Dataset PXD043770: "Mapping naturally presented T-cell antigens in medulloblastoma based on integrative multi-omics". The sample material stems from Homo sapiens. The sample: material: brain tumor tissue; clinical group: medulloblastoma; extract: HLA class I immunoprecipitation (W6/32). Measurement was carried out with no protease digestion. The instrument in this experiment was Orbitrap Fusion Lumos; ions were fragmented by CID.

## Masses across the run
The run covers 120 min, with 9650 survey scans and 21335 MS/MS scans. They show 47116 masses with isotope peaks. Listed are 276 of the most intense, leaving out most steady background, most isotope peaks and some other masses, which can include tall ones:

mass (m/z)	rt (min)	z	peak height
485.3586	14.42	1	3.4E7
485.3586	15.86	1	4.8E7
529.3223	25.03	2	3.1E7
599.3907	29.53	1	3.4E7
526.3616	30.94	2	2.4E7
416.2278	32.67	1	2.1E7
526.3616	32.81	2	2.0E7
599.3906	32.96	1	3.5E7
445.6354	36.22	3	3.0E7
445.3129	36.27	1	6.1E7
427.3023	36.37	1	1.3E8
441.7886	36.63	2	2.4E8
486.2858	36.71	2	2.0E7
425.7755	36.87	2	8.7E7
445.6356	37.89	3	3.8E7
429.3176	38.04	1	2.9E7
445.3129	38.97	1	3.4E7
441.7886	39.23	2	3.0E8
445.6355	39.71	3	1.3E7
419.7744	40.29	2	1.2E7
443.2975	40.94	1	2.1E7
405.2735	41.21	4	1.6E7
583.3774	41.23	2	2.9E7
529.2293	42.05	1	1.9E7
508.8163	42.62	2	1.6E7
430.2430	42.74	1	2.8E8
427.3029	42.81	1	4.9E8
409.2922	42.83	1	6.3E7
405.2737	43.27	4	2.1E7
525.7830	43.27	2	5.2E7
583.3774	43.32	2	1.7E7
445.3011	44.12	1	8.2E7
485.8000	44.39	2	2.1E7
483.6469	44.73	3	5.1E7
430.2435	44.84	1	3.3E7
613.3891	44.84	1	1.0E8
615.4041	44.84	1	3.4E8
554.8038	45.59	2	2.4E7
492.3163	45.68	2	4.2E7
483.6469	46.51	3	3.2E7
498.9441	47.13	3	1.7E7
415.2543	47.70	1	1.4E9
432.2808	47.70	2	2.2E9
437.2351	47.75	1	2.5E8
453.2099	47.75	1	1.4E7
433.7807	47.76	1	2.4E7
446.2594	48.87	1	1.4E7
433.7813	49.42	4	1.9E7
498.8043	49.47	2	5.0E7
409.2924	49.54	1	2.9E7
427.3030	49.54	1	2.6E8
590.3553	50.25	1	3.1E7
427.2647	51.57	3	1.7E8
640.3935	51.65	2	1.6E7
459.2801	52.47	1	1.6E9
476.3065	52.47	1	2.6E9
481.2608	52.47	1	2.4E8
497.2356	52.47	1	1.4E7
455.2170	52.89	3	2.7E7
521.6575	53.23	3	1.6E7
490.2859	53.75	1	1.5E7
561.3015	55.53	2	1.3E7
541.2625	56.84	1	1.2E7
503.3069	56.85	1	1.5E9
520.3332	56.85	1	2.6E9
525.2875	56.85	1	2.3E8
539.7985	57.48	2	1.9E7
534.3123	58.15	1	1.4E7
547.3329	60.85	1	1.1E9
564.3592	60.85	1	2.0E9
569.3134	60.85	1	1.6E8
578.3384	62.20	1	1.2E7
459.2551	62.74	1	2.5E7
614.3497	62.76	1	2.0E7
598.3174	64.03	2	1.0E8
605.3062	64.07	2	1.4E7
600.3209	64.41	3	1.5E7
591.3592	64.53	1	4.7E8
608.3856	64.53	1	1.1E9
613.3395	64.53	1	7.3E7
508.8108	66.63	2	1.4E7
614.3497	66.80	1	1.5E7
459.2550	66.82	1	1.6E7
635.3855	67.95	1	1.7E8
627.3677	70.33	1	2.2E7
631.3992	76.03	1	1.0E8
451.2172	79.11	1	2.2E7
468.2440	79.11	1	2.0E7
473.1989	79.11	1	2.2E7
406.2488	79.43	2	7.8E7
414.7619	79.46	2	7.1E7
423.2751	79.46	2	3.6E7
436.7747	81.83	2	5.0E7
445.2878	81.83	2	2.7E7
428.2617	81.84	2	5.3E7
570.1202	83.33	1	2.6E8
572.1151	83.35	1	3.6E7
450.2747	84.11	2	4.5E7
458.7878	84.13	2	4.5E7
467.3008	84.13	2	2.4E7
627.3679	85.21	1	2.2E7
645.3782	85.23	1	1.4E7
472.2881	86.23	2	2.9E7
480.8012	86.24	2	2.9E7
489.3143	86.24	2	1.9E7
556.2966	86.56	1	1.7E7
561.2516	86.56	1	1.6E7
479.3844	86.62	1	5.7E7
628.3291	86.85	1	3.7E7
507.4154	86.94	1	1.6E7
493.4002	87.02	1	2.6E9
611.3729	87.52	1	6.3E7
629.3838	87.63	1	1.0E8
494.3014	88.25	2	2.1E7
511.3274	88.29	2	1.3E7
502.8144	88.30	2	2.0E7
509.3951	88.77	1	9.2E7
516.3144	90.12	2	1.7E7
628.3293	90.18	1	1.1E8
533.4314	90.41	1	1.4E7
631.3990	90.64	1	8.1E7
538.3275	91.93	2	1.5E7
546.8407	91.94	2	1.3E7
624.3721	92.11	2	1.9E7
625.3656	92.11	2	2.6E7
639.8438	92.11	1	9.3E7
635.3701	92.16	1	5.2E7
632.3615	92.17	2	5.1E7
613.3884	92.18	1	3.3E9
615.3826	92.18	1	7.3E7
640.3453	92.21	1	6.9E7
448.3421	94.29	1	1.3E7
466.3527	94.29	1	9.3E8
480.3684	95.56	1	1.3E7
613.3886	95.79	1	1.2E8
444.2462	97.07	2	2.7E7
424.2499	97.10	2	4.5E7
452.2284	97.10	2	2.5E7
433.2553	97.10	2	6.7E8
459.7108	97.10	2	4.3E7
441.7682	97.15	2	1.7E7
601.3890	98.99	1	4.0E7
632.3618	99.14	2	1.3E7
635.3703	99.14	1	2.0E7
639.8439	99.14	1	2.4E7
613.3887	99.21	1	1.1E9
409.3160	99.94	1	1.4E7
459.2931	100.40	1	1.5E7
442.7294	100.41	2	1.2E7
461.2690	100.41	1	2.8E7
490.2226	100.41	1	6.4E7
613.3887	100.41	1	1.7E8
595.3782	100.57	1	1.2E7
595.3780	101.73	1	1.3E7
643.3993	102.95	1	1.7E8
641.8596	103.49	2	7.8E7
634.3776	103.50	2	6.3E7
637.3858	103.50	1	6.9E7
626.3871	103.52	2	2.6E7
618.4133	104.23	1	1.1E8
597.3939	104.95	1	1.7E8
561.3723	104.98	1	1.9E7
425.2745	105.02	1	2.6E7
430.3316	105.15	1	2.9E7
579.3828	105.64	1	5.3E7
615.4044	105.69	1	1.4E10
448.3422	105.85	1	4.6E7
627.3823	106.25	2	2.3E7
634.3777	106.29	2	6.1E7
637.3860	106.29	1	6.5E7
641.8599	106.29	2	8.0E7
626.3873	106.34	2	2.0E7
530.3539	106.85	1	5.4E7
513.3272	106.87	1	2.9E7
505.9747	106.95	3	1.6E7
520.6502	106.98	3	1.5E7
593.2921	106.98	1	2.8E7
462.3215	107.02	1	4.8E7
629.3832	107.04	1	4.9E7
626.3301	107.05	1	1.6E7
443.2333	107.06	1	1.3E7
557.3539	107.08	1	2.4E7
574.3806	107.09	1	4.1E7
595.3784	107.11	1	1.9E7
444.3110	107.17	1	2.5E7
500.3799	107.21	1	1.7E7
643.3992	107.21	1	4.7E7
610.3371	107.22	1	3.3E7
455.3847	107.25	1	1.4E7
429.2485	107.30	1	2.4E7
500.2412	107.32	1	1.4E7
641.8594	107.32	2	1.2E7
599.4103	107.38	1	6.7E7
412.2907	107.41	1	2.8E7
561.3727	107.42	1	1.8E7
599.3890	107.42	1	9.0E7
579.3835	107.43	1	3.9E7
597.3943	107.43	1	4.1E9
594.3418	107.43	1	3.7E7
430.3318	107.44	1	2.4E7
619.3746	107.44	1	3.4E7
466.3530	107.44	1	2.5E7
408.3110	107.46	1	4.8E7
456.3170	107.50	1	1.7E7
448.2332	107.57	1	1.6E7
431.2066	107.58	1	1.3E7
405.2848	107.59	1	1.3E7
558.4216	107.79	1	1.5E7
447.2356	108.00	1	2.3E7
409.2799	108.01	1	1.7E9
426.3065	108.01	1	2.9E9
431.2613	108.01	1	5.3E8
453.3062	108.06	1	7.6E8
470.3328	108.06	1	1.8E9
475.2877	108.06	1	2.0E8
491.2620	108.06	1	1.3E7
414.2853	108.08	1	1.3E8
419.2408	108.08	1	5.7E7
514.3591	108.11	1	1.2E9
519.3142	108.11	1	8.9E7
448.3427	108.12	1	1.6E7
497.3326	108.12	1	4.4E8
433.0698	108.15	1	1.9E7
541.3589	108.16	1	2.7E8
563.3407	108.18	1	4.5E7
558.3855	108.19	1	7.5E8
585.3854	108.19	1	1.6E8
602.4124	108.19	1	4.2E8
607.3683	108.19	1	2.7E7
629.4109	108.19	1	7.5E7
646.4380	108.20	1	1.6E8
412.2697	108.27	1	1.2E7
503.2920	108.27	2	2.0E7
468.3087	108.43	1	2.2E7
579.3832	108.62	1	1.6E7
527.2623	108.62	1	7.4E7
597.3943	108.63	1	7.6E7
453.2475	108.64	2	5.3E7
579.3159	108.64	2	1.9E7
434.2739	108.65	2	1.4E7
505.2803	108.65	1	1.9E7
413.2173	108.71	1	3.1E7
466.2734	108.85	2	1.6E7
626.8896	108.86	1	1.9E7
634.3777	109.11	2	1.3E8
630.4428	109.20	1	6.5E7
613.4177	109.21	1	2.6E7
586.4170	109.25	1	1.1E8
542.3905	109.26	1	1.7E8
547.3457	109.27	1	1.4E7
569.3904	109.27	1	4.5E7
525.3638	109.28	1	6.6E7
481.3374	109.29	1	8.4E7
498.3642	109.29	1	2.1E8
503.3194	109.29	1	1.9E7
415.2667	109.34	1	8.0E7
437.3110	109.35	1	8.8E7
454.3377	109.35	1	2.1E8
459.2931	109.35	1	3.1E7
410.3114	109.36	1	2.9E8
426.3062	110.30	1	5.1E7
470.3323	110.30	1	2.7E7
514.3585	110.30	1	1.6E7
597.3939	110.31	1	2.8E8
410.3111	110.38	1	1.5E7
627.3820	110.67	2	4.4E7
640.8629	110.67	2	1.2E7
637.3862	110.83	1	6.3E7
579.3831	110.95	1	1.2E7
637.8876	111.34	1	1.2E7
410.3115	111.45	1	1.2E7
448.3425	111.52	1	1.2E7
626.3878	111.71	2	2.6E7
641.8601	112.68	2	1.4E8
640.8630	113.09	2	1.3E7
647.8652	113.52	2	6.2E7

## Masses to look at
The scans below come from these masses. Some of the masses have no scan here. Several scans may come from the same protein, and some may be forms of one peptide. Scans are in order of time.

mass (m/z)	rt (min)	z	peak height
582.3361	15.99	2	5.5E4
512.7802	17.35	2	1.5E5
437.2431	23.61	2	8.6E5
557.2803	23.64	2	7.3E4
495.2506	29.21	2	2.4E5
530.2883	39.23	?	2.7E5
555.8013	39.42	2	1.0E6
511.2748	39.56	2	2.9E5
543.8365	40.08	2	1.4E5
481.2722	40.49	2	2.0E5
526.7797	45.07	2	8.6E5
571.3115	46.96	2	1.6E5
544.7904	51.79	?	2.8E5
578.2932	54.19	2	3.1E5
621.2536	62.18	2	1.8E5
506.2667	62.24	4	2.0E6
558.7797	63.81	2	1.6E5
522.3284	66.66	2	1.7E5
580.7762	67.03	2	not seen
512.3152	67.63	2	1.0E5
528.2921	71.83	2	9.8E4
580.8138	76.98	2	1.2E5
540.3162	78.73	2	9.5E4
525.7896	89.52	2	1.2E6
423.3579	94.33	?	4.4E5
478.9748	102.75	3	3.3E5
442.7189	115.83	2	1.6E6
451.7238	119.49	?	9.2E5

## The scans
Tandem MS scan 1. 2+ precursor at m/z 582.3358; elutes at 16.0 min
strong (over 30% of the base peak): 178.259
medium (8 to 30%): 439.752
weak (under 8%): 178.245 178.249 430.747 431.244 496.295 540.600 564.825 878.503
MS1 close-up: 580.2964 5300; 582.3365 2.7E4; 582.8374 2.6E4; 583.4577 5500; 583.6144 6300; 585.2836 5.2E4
Peptide candidates:
- ATLPNQVHRK, 0.60
Matched peaks:
mz,ion
439.75,y_7^2+
878.50,y_7
496.30,y_8^2+
431.24,y_7-17^2+

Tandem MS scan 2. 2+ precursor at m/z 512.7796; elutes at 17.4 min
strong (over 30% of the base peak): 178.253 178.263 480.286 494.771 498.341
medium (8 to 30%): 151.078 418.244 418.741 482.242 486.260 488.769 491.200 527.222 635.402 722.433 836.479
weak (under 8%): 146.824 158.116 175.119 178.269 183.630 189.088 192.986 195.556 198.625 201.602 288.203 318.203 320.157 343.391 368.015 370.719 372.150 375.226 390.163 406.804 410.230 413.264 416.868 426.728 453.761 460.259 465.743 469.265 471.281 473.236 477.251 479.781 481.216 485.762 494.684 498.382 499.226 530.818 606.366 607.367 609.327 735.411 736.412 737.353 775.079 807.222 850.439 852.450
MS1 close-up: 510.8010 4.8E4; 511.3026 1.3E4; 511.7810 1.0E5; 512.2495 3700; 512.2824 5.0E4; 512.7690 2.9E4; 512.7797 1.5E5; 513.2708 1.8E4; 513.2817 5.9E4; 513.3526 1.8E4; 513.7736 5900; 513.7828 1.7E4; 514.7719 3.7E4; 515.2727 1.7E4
Peptide candidates:
- STNSHPILR, 0.99
Matched peaks:
mz,ion
498.34,y_4
418.74,y_7^2+
527.22,b_5
635.40,y_5
722.43,y_6
836.48,y_7
288.20,y_2
460.26,y_8-18^2+
410.23,y_7-17^2+
469.27,y_8^2+
318.20,y_5^2+
850.44,b_8
390.16,b_4
372.15,b_4-18
737.35,b_7
189.09,b_2
499.23,a_5
175.12,y_1

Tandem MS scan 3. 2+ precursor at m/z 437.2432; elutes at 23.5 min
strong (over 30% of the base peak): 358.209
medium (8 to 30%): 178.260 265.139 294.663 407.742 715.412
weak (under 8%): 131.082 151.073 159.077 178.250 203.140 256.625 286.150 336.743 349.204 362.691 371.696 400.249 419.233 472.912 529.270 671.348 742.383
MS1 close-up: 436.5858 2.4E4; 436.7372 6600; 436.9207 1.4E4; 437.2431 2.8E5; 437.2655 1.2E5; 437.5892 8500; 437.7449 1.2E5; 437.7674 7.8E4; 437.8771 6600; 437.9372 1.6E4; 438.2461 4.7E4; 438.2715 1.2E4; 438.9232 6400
Peptide candidates:
- SAPSRATAL, 0.55
- SARIQDAL, 0.25
- SANAAKQAI, 0.05
Matched peaks under the best match:
mz,ion
358.21,y_7^2+
715.41,y_7
671.35,b_7
371.70,b_8^2+
203.14,y_2
742.38,b_8
362.69,b_8-18^2+
349.20,y_7-18^2+
131.08,a_2
159.08,b_2

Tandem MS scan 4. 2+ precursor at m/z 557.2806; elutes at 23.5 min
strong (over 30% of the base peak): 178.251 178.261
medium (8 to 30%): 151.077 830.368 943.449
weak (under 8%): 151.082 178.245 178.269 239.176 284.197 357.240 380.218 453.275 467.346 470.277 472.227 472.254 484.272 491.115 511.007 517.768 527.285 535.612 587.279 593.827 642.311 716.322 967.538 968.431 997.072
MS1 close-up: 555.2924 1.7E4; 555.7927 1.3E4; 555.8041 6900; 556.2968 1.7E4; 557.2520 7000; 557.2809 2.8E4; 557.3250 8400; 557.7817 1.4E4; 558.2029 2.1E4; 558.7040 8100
Peptide candidates:
- AVINEDPNNK, 0.99
Matched peaks:
mz,ion
830.37,y_7
943.45,y_8
587.28,y_5
472.23,y_8^2+
642.31,b_6
472.25,y_4
527.29,b_5
716.32,y_6
284.20,b_3

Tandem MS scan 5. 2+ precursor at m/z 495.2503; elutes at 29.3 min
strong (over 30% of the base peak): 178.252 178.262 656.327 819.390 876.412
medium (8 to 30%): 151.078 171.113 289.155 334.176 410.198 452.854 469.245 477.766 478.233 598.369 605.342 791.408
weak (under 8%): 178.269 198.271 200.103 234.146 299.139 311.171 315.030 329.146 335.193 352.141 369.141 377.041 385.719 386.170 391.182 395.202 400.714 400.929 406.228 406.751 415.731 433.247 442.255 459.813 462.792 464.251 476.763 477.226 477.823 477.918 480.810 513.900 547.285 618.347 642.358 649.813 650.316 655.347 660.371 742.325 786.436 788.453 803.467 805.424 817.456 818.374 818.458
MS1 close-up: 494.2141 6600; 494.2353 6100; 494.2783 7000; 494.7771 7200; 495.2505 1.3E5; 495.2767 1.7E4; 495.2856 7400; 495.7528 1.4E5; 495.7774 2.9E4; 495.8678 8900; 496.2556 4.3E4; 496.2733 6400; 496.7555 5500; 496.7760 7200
Peptide candidates:
- IGYYSATSK, 0.99
Matched peaks:
mz,ion
819.39,y_7
876.41,y_8
656.33,y_6
410.20,y_7^2+
334.18,b_3
171.11,b_2
335.19,y_3
406.23,y_4
234.15,y_2

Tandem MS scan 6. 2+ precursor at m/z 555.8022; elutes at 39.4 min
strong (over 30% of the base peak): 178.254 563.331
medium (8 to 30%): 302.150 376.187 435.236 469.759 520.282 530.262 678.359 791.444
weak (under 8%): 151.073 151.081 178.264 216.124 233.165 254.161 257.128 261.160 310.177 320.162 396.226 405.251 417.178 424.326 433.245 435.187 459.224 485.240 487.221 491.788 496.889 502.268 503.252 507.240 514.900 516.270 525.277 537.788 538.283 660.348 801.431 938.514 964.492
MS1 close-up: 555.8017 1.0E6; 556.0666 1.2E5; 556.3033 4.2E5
Peptide candidates:
- ATFLDPRYK, 0.99
Matched peaks:
mz,ion
563.33,y_4
469.76,y_7^2+
302.15,b_3-18
530.26,b_5-18
376.19,int(FLD)
678.36,y_5
520.28,y_8^2+
791.44,y_6
938.51,y_7
433.25,b_4
405.25,a_4
233.17,int(FL-28)
254.16,int(PR)
261.16,int(FL)
320.16,b_3
660.35,y_5-18
396.23,y_6^2+
964.49,b_8
801.43,b_7
310.18,y_2

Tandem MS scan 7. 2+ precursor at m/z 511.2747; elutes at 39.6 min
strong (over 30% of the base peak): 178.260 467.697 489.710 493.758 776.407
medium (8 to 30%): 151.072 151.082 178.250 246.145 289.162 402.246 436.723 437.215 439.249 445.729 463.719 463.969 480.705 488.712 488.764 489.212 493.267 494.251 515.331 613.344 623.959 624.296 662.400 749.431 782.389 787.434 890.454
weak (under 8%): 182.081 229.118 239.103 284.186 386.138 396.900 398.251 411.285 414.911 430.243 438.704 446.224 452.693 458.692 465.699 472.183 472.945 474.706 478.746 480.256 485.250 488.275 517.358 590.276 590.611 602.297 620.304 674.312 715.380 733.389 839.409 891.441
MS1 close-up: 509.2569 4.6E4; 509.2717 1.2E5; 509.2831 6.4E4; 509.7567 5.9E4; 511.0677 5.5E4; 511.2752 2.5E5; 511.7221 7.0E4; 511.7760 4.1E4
Peptide candidates:
- GRIANTYNL, 0.60
Matched peaks:
mz,ion
776.41,b_7
437.22,b_8-17^2+
445.73,b_8^2+
246.15,y_2
436.72,b_8-18^2+
890.45,b_8
624.30,y_5
613.34,b_6
398.25,b_4
229.12,y_2-17

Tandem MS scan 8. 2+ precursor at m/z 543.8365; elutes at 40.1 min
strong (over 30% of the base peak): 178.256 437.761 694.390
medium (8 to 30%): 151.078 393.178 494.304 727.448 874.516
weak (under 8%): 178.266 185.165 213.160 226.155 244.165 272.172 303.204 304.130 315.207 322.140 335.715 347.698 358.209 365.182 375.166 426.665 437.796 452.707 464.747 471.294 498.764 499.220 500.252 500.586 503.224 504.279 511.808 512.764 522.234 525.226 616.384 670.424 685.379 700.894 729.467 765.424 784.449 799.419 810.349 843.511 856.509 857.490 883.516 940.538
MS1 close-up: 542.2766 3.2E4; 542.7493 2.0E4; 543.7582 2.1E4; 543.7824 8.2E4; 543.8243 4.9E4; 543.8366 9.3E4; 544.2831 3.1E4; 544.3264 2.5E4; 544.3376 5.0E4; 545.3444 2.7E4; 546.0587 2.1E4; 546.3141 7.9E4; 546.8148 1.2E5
Peptide candidates:
- VLFGKALNPK, 0.99
Matched peaks:
mz,ion
437.76,y_8^2+
874.52,y_8
727.45,y_7
494.30,y_9^2+
244.17,y_2
185.17,a_2
843.51,b_8
670.42,y_6
358.21,y_3
213.16,b_2
729.47,b_7
471.29,y_4
226.16,y_2-18
616.38,b_6
335.72,y_6^2+
857.49,y_8-17
Likely interfering peptide: RLWQTVVGK, charge 2, m/z 543.82; its peaks: y_3 303.20, b_5 685.38, b_6 784.45, b_7 883.52, b_8 940.54

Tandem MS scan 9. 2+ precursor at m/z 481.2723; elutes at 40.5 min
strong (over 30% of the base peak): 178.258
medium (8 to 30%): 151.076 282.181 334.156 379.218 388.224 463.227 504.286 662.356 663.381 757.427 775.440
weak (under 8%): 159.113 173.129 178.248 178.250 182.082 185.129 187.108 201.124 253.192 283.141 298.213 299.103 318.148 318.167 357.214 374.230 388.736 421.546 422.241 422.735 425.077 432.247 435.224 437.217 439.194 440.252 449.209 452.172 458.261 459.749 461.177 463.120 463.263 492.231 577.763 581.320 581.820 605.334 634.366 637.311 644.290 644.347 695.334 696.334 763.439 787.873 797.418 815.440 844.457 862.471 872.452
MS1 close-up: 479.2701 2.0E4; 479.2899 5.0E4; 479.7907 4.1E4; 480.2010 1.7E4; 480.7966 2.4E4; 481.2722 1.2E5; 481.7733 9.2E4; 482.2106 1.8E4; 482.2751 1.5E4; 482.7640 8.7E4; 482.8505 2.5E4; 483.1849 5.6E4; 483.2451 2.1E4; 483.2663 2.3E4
Peptide candidates:
- VSLGTPIM(ox)K, 0.99
Matched peaks:
mz,ion
775.44,y_7
662.36,y_6
504.29,y_4
379.22,y_7-18^2+
388.22,y_7^2+
282.18,b_3-18
757.43,y_7-18
605.33,y_5
644.35,y_6-18
440.25,b_5-18
187.11,b_2
458.26,b_5
862.47,y_8
422.74,y_8-18^2+
159.11,a_2
797.42,b_8-18
844.46,y_8-18
815.44,b_8
201.12,int(SL)
173.13,int(SL-28)
357.21,b_4

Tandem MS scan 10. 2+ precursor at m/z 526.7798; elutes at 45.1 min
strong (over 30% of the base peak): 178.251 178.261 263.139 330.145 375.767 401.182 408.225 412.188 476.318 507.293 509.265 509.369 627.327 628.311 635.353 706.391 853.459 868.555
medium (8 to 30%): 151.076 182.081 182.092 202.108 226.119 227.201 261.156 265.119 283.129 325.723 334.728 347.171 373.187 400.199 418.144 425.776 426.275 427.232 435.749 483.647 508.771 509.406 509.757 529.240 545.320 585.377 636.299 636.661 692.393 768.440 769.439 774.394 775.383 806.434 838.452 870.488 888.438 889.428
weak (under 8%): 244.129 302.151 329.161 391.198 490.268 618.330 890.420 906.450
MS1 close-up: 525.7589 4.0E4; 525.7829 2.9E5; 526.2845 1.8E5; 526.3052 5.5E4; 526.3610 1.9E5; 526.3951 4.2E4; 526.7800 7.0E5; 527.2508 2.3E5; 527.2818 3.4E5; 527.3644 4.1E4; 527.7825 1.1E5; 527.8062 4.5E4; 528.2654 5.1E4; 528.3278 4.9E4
Peptide candidates:
- QAFAQVFNK, 0.99
Matched peaks:
mz,ion
507.29,y_4
408.23,y_3
853.46,y_7
628.31,b_6-17
635.35,y_5
401.18,b_4-17
706.39,y_6
627.33,b_6-18
330.15,b_3-17
774.39,b_7-18
261.16,y_2
427.23,y_7^2+
775.38,b_7-17
888.44,b_8-18
182.09,b_2-18
889.43,b_8-17
347.17,b_3
529.24,b_5-17
400.20,b_4-18
329.16,b_3-18
618.33,y_5-17
906.45,b_8
244.13,y_2-17
391.20,y_3-17
490.27,y_4-17

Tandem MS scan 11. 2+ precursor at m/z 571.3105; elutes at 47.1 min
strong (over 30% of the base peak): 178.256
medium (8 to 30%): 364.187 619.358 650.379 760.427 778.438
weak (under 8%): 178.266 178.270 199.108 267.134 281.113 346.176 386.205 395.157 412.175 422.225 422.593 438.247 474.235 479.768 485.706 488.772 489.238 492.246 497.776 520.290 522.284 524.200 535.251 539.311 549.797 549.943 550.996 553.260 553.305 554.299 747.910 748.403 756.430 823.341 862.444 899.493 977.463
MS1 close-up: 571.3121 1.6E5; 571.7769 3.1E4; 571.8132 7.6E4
Peptide candidates:
- ARFFKQPTF, 0.99
Matched peaks:
mz,ion
778.44,b_6
650.38,b_5
364.19,y_3
760.43,b_6-18
488.77,b_8^2+
479.77,b_8-18^2+
267.13,y_2
522.28,b_4
474.24,y_4-18
438.25,b_7^2+
492.25,y_4
346.18,y_3-18
Likely interfering peptide: SRIYVENDF, charge 2, m/z 571.78; its peaks: y_2 281.11, y_3 395.16, b_4 520.29, y_4 524.20, b_5 619.36, b_6 748.40, b_7 862.44

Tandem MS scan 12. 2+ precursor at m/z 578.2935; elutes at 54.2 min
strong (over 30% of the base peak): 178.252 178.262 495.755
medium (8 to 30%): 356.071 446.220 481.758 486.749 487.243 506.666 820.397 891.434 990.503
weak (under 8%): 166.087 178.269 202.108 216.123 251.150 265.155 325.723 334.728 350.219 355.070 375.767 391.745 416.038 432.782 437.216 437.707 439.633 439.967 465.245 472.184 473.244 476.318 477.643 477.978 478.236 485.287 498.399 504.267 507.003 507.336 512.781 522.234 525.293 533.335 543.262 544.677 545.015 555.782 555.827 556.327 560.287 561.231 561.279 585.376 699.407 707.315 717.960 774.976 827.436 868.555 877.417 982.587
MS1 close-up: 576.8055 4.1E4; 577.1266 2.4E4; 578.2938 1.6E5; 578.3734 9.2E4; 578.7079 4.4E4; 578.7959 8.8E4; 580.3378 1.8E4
Peptide candidates:
- SRYDGQIAVF, 0.99
Matched peaks:
mz,ion
495.76,b_9^2+
891.43,b_8
486.75,b_9-18^2+
990.50,b_9
446.22,b_8^2+
487.24,b_9-17^2+
820.40,b_7
265.16,y_2
707.32,b_6
437.22,b_8-18^2+
522.23,b_4
437.71,b_8-17^2+
166.09,y_1

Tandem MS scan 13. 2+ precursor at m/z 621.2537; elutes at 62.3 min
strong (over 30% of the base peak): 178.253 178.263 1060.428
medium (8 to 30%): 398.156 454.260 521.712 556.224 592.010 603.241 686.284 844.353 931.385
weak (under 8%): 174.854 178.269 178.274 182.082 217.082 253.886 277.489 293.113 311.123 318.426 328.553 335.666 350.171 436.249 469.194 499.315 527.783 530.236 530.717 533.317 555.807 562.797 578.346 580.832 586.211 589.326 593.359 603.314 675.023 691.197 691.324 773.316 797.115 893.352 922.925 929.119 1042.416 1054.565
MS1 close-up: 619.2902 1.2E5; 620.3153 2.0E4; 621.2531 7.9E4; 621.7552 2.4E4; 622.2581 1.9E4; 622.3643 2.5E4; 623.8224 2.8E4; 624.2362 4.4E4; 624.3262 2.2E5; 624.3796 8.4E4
Peptide candidates:
- FPYDYSASEY, 0.99
Matched peaks:
mz,ion
1060.43,b_9
844.35,b_7
686.28,b_5
931.39,b_8
398.16,y_3
556.22,y_5
182.08,y_1
293.11,y_2-18
1042.42,b_9-18
311.12,y_2
773.32,b_6
469.19,y_4
217.08,int(SE)

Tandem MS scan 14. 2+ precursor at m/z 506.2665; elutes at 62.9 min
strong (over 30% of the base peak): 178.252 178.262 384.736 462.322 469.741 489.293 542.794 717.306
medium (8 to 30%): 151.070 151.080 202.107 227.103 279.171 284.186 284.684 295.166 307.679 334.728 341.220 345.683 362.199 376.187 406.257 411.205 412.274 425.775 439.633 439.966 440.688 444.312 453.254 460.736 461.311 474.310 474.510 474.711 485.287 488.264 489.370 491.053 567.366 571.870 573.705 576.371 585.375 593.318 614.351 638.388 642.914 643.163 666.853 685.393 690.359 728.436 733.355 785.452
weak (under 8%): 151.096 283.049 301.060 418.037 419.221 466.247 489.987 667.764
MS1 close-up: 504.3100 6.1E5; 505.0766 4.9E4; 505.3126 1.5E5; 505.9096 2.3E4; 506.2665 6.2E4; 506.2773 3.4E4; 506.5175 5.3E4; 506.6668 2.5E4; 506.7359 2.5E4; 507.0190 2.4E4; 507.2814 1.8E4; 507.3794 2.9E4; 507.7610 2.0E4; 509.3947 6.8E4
Peptide candidates: unidentified

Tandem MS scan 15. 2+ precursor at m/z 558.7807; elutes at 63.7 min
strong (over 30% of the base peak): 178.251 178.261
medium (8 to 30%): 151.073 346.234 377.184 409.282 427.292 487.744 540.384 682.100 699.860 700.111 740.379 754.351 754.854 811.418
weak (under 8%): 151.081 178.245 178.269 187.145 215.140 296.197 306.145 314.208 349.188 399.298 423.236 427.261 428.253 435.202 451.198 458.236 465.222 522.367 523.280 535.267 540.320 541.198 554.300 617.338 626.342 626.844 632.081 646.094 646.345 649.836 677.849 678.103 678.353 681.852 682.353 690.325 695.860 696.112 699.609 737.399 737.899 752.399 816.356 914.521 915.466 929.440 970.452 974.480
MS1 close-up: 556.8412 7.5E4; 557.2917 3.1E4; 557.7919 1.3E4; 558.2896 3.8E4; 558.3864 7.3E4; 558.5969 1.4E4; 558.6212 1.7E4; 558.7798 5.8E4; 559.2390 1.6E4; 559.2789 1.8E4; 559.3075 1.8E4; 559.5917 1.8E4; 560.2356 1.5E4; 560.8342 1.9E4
Peptide candidates:
- AAYAWPFYK, 0.99
Matched peaks:
mz,ion
740.38,y_5
487.74,y_7^2+
811.42,y_6
377.18,b_4
554.30,y_4
974.48,y_7
306.15,b_3
970.45,b_8
349.19,a_4

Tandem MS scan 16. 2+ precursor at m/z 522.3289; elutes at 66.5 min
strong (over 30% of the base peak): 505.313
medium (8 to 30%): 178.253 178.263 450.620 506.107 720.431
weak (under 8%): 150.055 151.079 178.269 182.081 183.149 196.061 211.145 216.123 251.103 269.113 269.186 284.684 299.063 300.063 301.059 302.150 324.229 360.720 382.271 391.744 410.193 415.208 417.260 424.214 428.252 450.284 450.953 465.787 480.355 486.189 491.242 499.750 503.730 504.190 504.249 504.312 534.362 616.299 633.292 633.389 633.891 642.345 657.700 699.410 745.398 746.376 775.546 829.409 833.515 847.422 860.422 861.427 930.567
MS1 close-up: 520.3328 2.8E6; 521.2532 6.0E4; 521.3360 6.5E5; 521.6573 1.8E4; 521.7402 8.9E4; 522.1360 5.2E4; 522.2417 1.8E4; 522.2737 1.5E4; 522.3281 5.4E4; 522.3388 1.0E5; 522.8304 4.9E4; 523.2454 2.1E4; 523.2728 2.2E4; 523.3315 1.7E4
Peptide candidates:
- IPLPLIKSY, 0.90
Matched peaks:
mz,ion
720.43,y_6
465.79,y_8^2+
211.15,b_2
833.52,y_7
417.26,y_7^2+
324.23,b_3
775.55,b_7
183.15,a_2
360.72,y_6^2+
182.08,y_1
269.11,y_2
930.57,y_8
251.10,y_2-18
534.36,b_5

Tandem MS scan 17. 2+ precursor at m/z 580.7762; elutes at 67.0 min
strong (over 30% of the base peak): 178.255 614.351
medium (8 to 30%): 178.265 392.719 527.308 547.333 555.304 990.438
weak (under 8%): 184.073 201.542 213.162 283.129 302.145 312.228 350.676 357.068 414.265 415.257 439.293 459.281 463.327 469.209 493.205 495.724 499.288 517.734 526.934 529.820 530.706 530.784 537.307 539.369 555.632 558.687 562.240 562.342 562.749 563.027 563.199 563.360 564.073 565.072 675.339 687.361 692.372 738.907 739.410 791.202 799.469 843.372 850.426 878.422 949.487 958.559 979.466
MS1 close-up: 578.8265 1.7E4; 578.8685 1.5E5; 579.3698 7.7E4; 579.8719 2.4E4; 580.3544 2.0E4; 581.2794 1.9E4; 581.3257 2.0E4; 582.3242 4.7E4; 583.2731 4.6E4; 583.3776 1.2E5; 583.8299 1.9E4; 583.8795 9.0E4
Peptide candidates:
- AVFDKMWTY, 0.90
Matched peaks:
mz,ion
990.44,y_7
979.47,b_8
878.42,b_7
283.13,y_2
495.72,y_7^2+
850.43,a_7
843.37,y_6
469.21,y_3

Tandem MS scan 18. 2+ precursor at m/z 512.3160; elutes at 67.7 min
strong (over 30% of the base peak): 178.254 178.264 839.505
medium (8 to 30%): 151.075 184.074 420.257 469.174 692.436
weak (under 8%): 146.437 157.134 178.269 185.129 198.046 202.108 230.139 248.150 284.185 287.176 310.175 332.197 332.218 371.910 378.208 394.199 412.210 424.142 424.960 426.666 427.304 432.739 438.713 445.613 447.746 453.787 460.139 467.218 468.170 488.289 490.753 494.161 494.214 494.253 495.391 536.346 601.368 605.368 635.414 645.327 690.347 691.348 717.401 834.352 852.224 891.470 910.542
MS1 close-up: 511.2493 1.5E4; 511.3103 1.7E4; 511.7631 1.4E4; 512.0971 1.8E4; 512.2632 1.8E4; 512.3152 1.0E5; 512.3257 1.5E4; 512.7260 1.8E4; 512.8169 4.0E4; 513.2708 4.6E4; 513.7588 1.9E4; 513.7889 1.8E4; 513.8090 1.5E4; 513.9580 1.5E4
Peptide candidates:
- LAFGVIIYK, 0.99
Matched peaks:
mz,ion
839.51,y_7
420.26,y_7^2+
692.44,y_6
185.13,b_2
536.35,y_4
157.13,a_2
488.29,b_5
635.41,y_5
332.20,b_3
601.37,b_6
910.54,y_8
310.18,y_2

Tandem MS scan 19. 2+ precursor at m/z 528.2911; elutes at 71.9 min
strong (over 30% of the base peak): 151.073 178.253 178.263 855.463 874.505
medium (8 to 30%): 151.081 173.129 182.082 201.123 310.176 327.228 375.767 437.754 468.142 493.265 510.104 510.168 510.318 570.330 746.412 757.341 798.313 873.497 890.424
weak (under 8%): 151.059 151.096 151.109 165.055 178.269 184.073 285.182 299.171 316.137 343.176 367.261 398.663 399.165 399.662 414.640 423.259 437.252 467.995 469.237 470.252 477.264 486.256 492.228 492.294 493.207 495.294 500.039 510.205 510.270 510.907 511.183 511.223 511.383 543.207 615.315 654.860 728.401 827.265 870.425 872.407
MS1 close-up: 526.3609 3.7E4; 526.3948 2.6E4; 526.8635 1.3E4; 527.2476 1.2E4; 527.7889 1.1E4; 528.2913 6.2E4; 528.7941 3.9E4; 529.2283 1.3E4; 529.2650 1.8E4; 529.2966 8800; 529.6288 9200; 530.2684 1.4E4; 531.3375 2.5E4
Peptide candidates:
- SIGDIFLKY, 0.99
Matched peaks:
mz,ion
855.46,y_7
874.51,b_8
182.08,y_1
746.41,b_7
173.13,a_2
310.18,y_2
201.12,b_2
570.33,y_4
437.75,b_8^2+
728.40,b_7-18
615.32,b_6-18
423.26,y_3
486.26,b_5

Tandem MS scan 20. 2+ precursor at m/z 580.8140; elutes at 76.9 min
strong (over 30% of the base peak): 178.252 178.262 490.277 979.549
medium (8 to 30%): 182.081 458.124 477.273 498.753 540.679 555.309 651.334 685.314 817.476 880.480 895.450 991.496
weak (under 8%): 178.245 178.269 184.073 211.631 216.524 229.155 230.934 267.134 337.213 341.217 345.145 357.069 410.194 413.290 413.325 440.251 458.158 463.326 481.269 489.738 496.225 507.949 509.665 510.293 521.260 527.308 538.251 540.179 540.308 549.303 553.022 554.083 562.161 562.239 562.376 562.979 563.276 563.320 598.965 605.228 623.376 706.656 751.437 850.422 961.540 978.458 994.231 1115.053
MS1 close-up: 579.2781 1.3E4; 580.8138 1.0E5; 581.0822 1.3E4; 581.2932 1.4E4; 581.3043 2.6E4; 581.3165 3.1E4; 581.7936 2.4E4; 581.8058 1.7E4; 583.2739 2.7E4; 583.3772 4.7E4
Peptide candidates:
- EPVALLQEVY, 0.98
Matched peaks:
mz,ion
979.55,b_9
880.48,b_8
651.33,y_5
182.08,y_1
510.29,b_5
751.44,b_7
961.54,b_9-18
623.38,b_6
538.25,y_4
410.19,y_3

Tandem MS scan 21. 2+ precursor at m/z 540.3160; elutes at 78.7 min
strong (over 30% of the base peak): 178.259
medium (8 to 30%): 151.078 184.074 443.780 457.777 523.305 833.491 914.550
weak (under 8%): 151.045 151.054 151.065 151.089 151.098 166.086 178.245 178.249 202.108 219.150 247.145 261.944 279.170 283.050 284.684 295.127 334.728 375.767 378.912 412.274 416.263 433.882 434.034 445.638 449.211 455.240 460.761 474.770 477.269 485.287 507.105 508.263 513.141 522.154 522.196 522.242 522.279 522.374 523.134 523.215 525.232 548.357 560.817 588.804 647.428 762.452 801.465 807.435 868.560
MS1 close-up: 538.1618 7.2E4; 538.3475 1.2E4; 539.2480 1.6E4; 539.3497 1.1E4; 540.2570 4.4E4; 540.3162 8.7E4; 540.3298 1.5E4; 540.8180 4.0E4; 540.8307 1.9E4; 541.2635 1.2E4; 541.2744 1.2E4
Peptide candidates:
- FVADVRLIF, 0.99
Matched peaks:
mz,ion
833.49,y_7
457.78,b_8^2+
914.55,b_8
219.15,a_2
247.15,b_2
548.36,y_4
762.45,y_6
801.47,b_7
647.43,y_5
166.09,y_1
279.17,y_2

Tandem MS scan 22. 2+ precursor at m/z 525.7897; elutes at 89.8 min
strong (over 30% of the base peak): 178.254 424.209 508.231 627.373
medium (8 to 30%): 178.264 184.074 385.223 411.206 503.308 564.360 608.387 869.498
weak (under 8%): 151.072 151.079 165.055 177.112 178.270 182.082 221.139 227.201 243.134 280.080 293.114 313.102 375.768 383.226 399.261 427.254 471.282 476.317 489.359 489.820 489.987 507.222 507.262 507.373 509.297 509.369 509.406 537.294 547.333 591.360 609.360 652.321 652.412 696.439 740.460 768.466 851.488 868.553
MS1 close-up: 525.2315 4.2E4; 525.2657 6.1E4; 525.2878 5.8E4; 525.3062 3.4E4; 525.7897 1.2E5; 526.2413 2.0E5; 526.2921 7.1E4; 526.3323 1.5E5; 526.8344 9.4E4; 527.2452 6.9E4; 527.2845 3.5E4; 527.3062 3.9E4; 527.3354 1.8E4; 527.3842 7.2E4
Peptide candidates:
- ATIIDILEY, 0.99
Matched peaks:
mz,ion
627.37,b_6
424.21,y_3
869.50,b_8
740.46,b_7
652.32,y_5
182.08,y_1
609.36,b_6-18
537.29,y_4
399.26,b_4
293.11,y_2-18
851.49,b_8-18

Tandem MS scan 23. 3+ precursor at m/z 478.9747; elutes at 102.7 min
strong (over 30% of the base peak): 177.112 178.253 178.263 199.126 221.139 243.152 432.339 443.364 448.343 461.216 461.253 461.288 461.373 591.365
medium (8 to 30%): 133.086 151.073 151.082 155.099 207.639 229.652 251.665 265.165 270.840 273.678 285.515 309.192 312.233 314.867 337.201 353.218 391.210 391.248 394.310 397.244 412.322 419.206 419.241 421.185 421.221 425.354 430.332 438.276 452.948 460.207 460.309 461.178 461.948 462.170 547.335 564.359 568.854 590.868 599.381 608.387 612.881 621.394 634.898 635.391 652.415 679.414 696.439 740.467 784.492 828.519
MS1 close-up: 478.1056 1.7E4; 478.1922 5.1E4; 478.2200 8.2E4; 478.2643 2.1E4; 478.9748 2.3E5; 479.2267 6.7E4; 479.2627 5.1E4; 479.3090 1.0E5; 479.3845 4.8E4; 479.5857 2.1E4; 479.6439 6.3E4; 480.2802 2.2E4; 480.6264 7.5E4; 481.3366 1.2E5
Peptide candidates: unassigned

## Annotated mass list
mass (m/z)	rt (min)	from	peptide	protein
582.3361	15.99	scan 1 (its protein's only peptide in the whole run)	ATLPNQVHRK (uncertain)	SEPTIN4 (or a close relative), if the peptide is right (rests on one peptide)
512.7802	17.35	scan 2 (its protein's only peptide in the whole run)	STNSHPILR	FBXO11 (rests on one peptide)
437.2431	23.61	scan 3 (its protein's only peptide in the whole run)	SAPSRATAL (uncertain)	KCTD18, if the peptide is right (rests on one peptide)
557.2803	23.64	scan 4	AVINEDPNNK	KIF1A
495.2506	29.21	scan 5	IGYYSATSK	FAM120A
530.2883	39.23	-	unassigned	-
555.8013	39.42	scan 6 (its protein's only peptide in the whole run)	ATFLDPRYK	ZBED1 (rests on one peptide)
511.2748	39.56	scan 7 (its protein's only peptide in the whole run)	GRIANTYNL (uncertain)	KLHL9 (or a close relative), if the peptide is right (rests on one peptide)
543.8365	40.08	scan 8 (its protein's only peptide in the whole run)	VLFGKALNPK	ABCC3 (rests on one peptide)
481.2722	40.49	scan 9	VSLGTPIM(ox)K	ECT2
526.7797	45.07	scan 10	QAFAQVFNK	BZW1
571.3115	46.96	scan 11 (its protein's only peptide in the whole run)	ARFFKQPTF	PRKCA (or a close relative) (rests on one peptide)
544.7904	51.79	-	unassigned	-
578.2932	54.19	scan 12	SRYDGQIAVF	UBA7
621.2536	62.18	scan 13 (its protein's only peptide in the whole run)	FPYDYSASEY	SCD (rests on one peptide)
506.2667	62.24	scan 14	unassigned	-
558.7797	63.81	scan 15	AAYAWPFYK	BRD4 (or a close relative)
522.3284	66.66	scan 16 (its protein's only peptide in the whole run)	IPLPLIKSY	CDK2 (rests on one peptide)
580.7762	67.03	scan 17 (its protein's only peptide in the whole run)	AVFDKMWTY	GRIA2 (rests on one peptide)
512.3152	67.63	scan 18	LAFGVIIYK	ADGRL4
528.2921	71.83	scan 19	SIGDIFLKY	ECT2
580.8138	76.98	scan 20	EPVALLQEVY	ADGRL4
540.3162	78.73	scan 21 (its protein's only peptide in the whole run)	FVADVRLIF	TRIM33 (rests on one peptide)
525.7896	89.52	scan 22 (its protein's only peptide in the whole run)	ATIIDILEY	C20orf96 (rests on one peptide)
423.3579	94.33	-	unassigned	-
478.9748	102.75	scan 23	unassigned	-
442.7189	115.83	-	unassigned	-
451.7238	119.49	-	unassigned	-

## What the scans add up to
- Scans 9 and 19: 2 peptides of Protein ECT2 (ECT2, Q9H8V3). These scans cover residues 231-239 and 531-539 of its 914 residues.
- Scans 18 and 20: 2 peptides of Adhesion G protein-coupled receptor L4 (ADGRL4, Q9HBW9). These scans cover residues 138-147 and 587-595 of its 690 residues.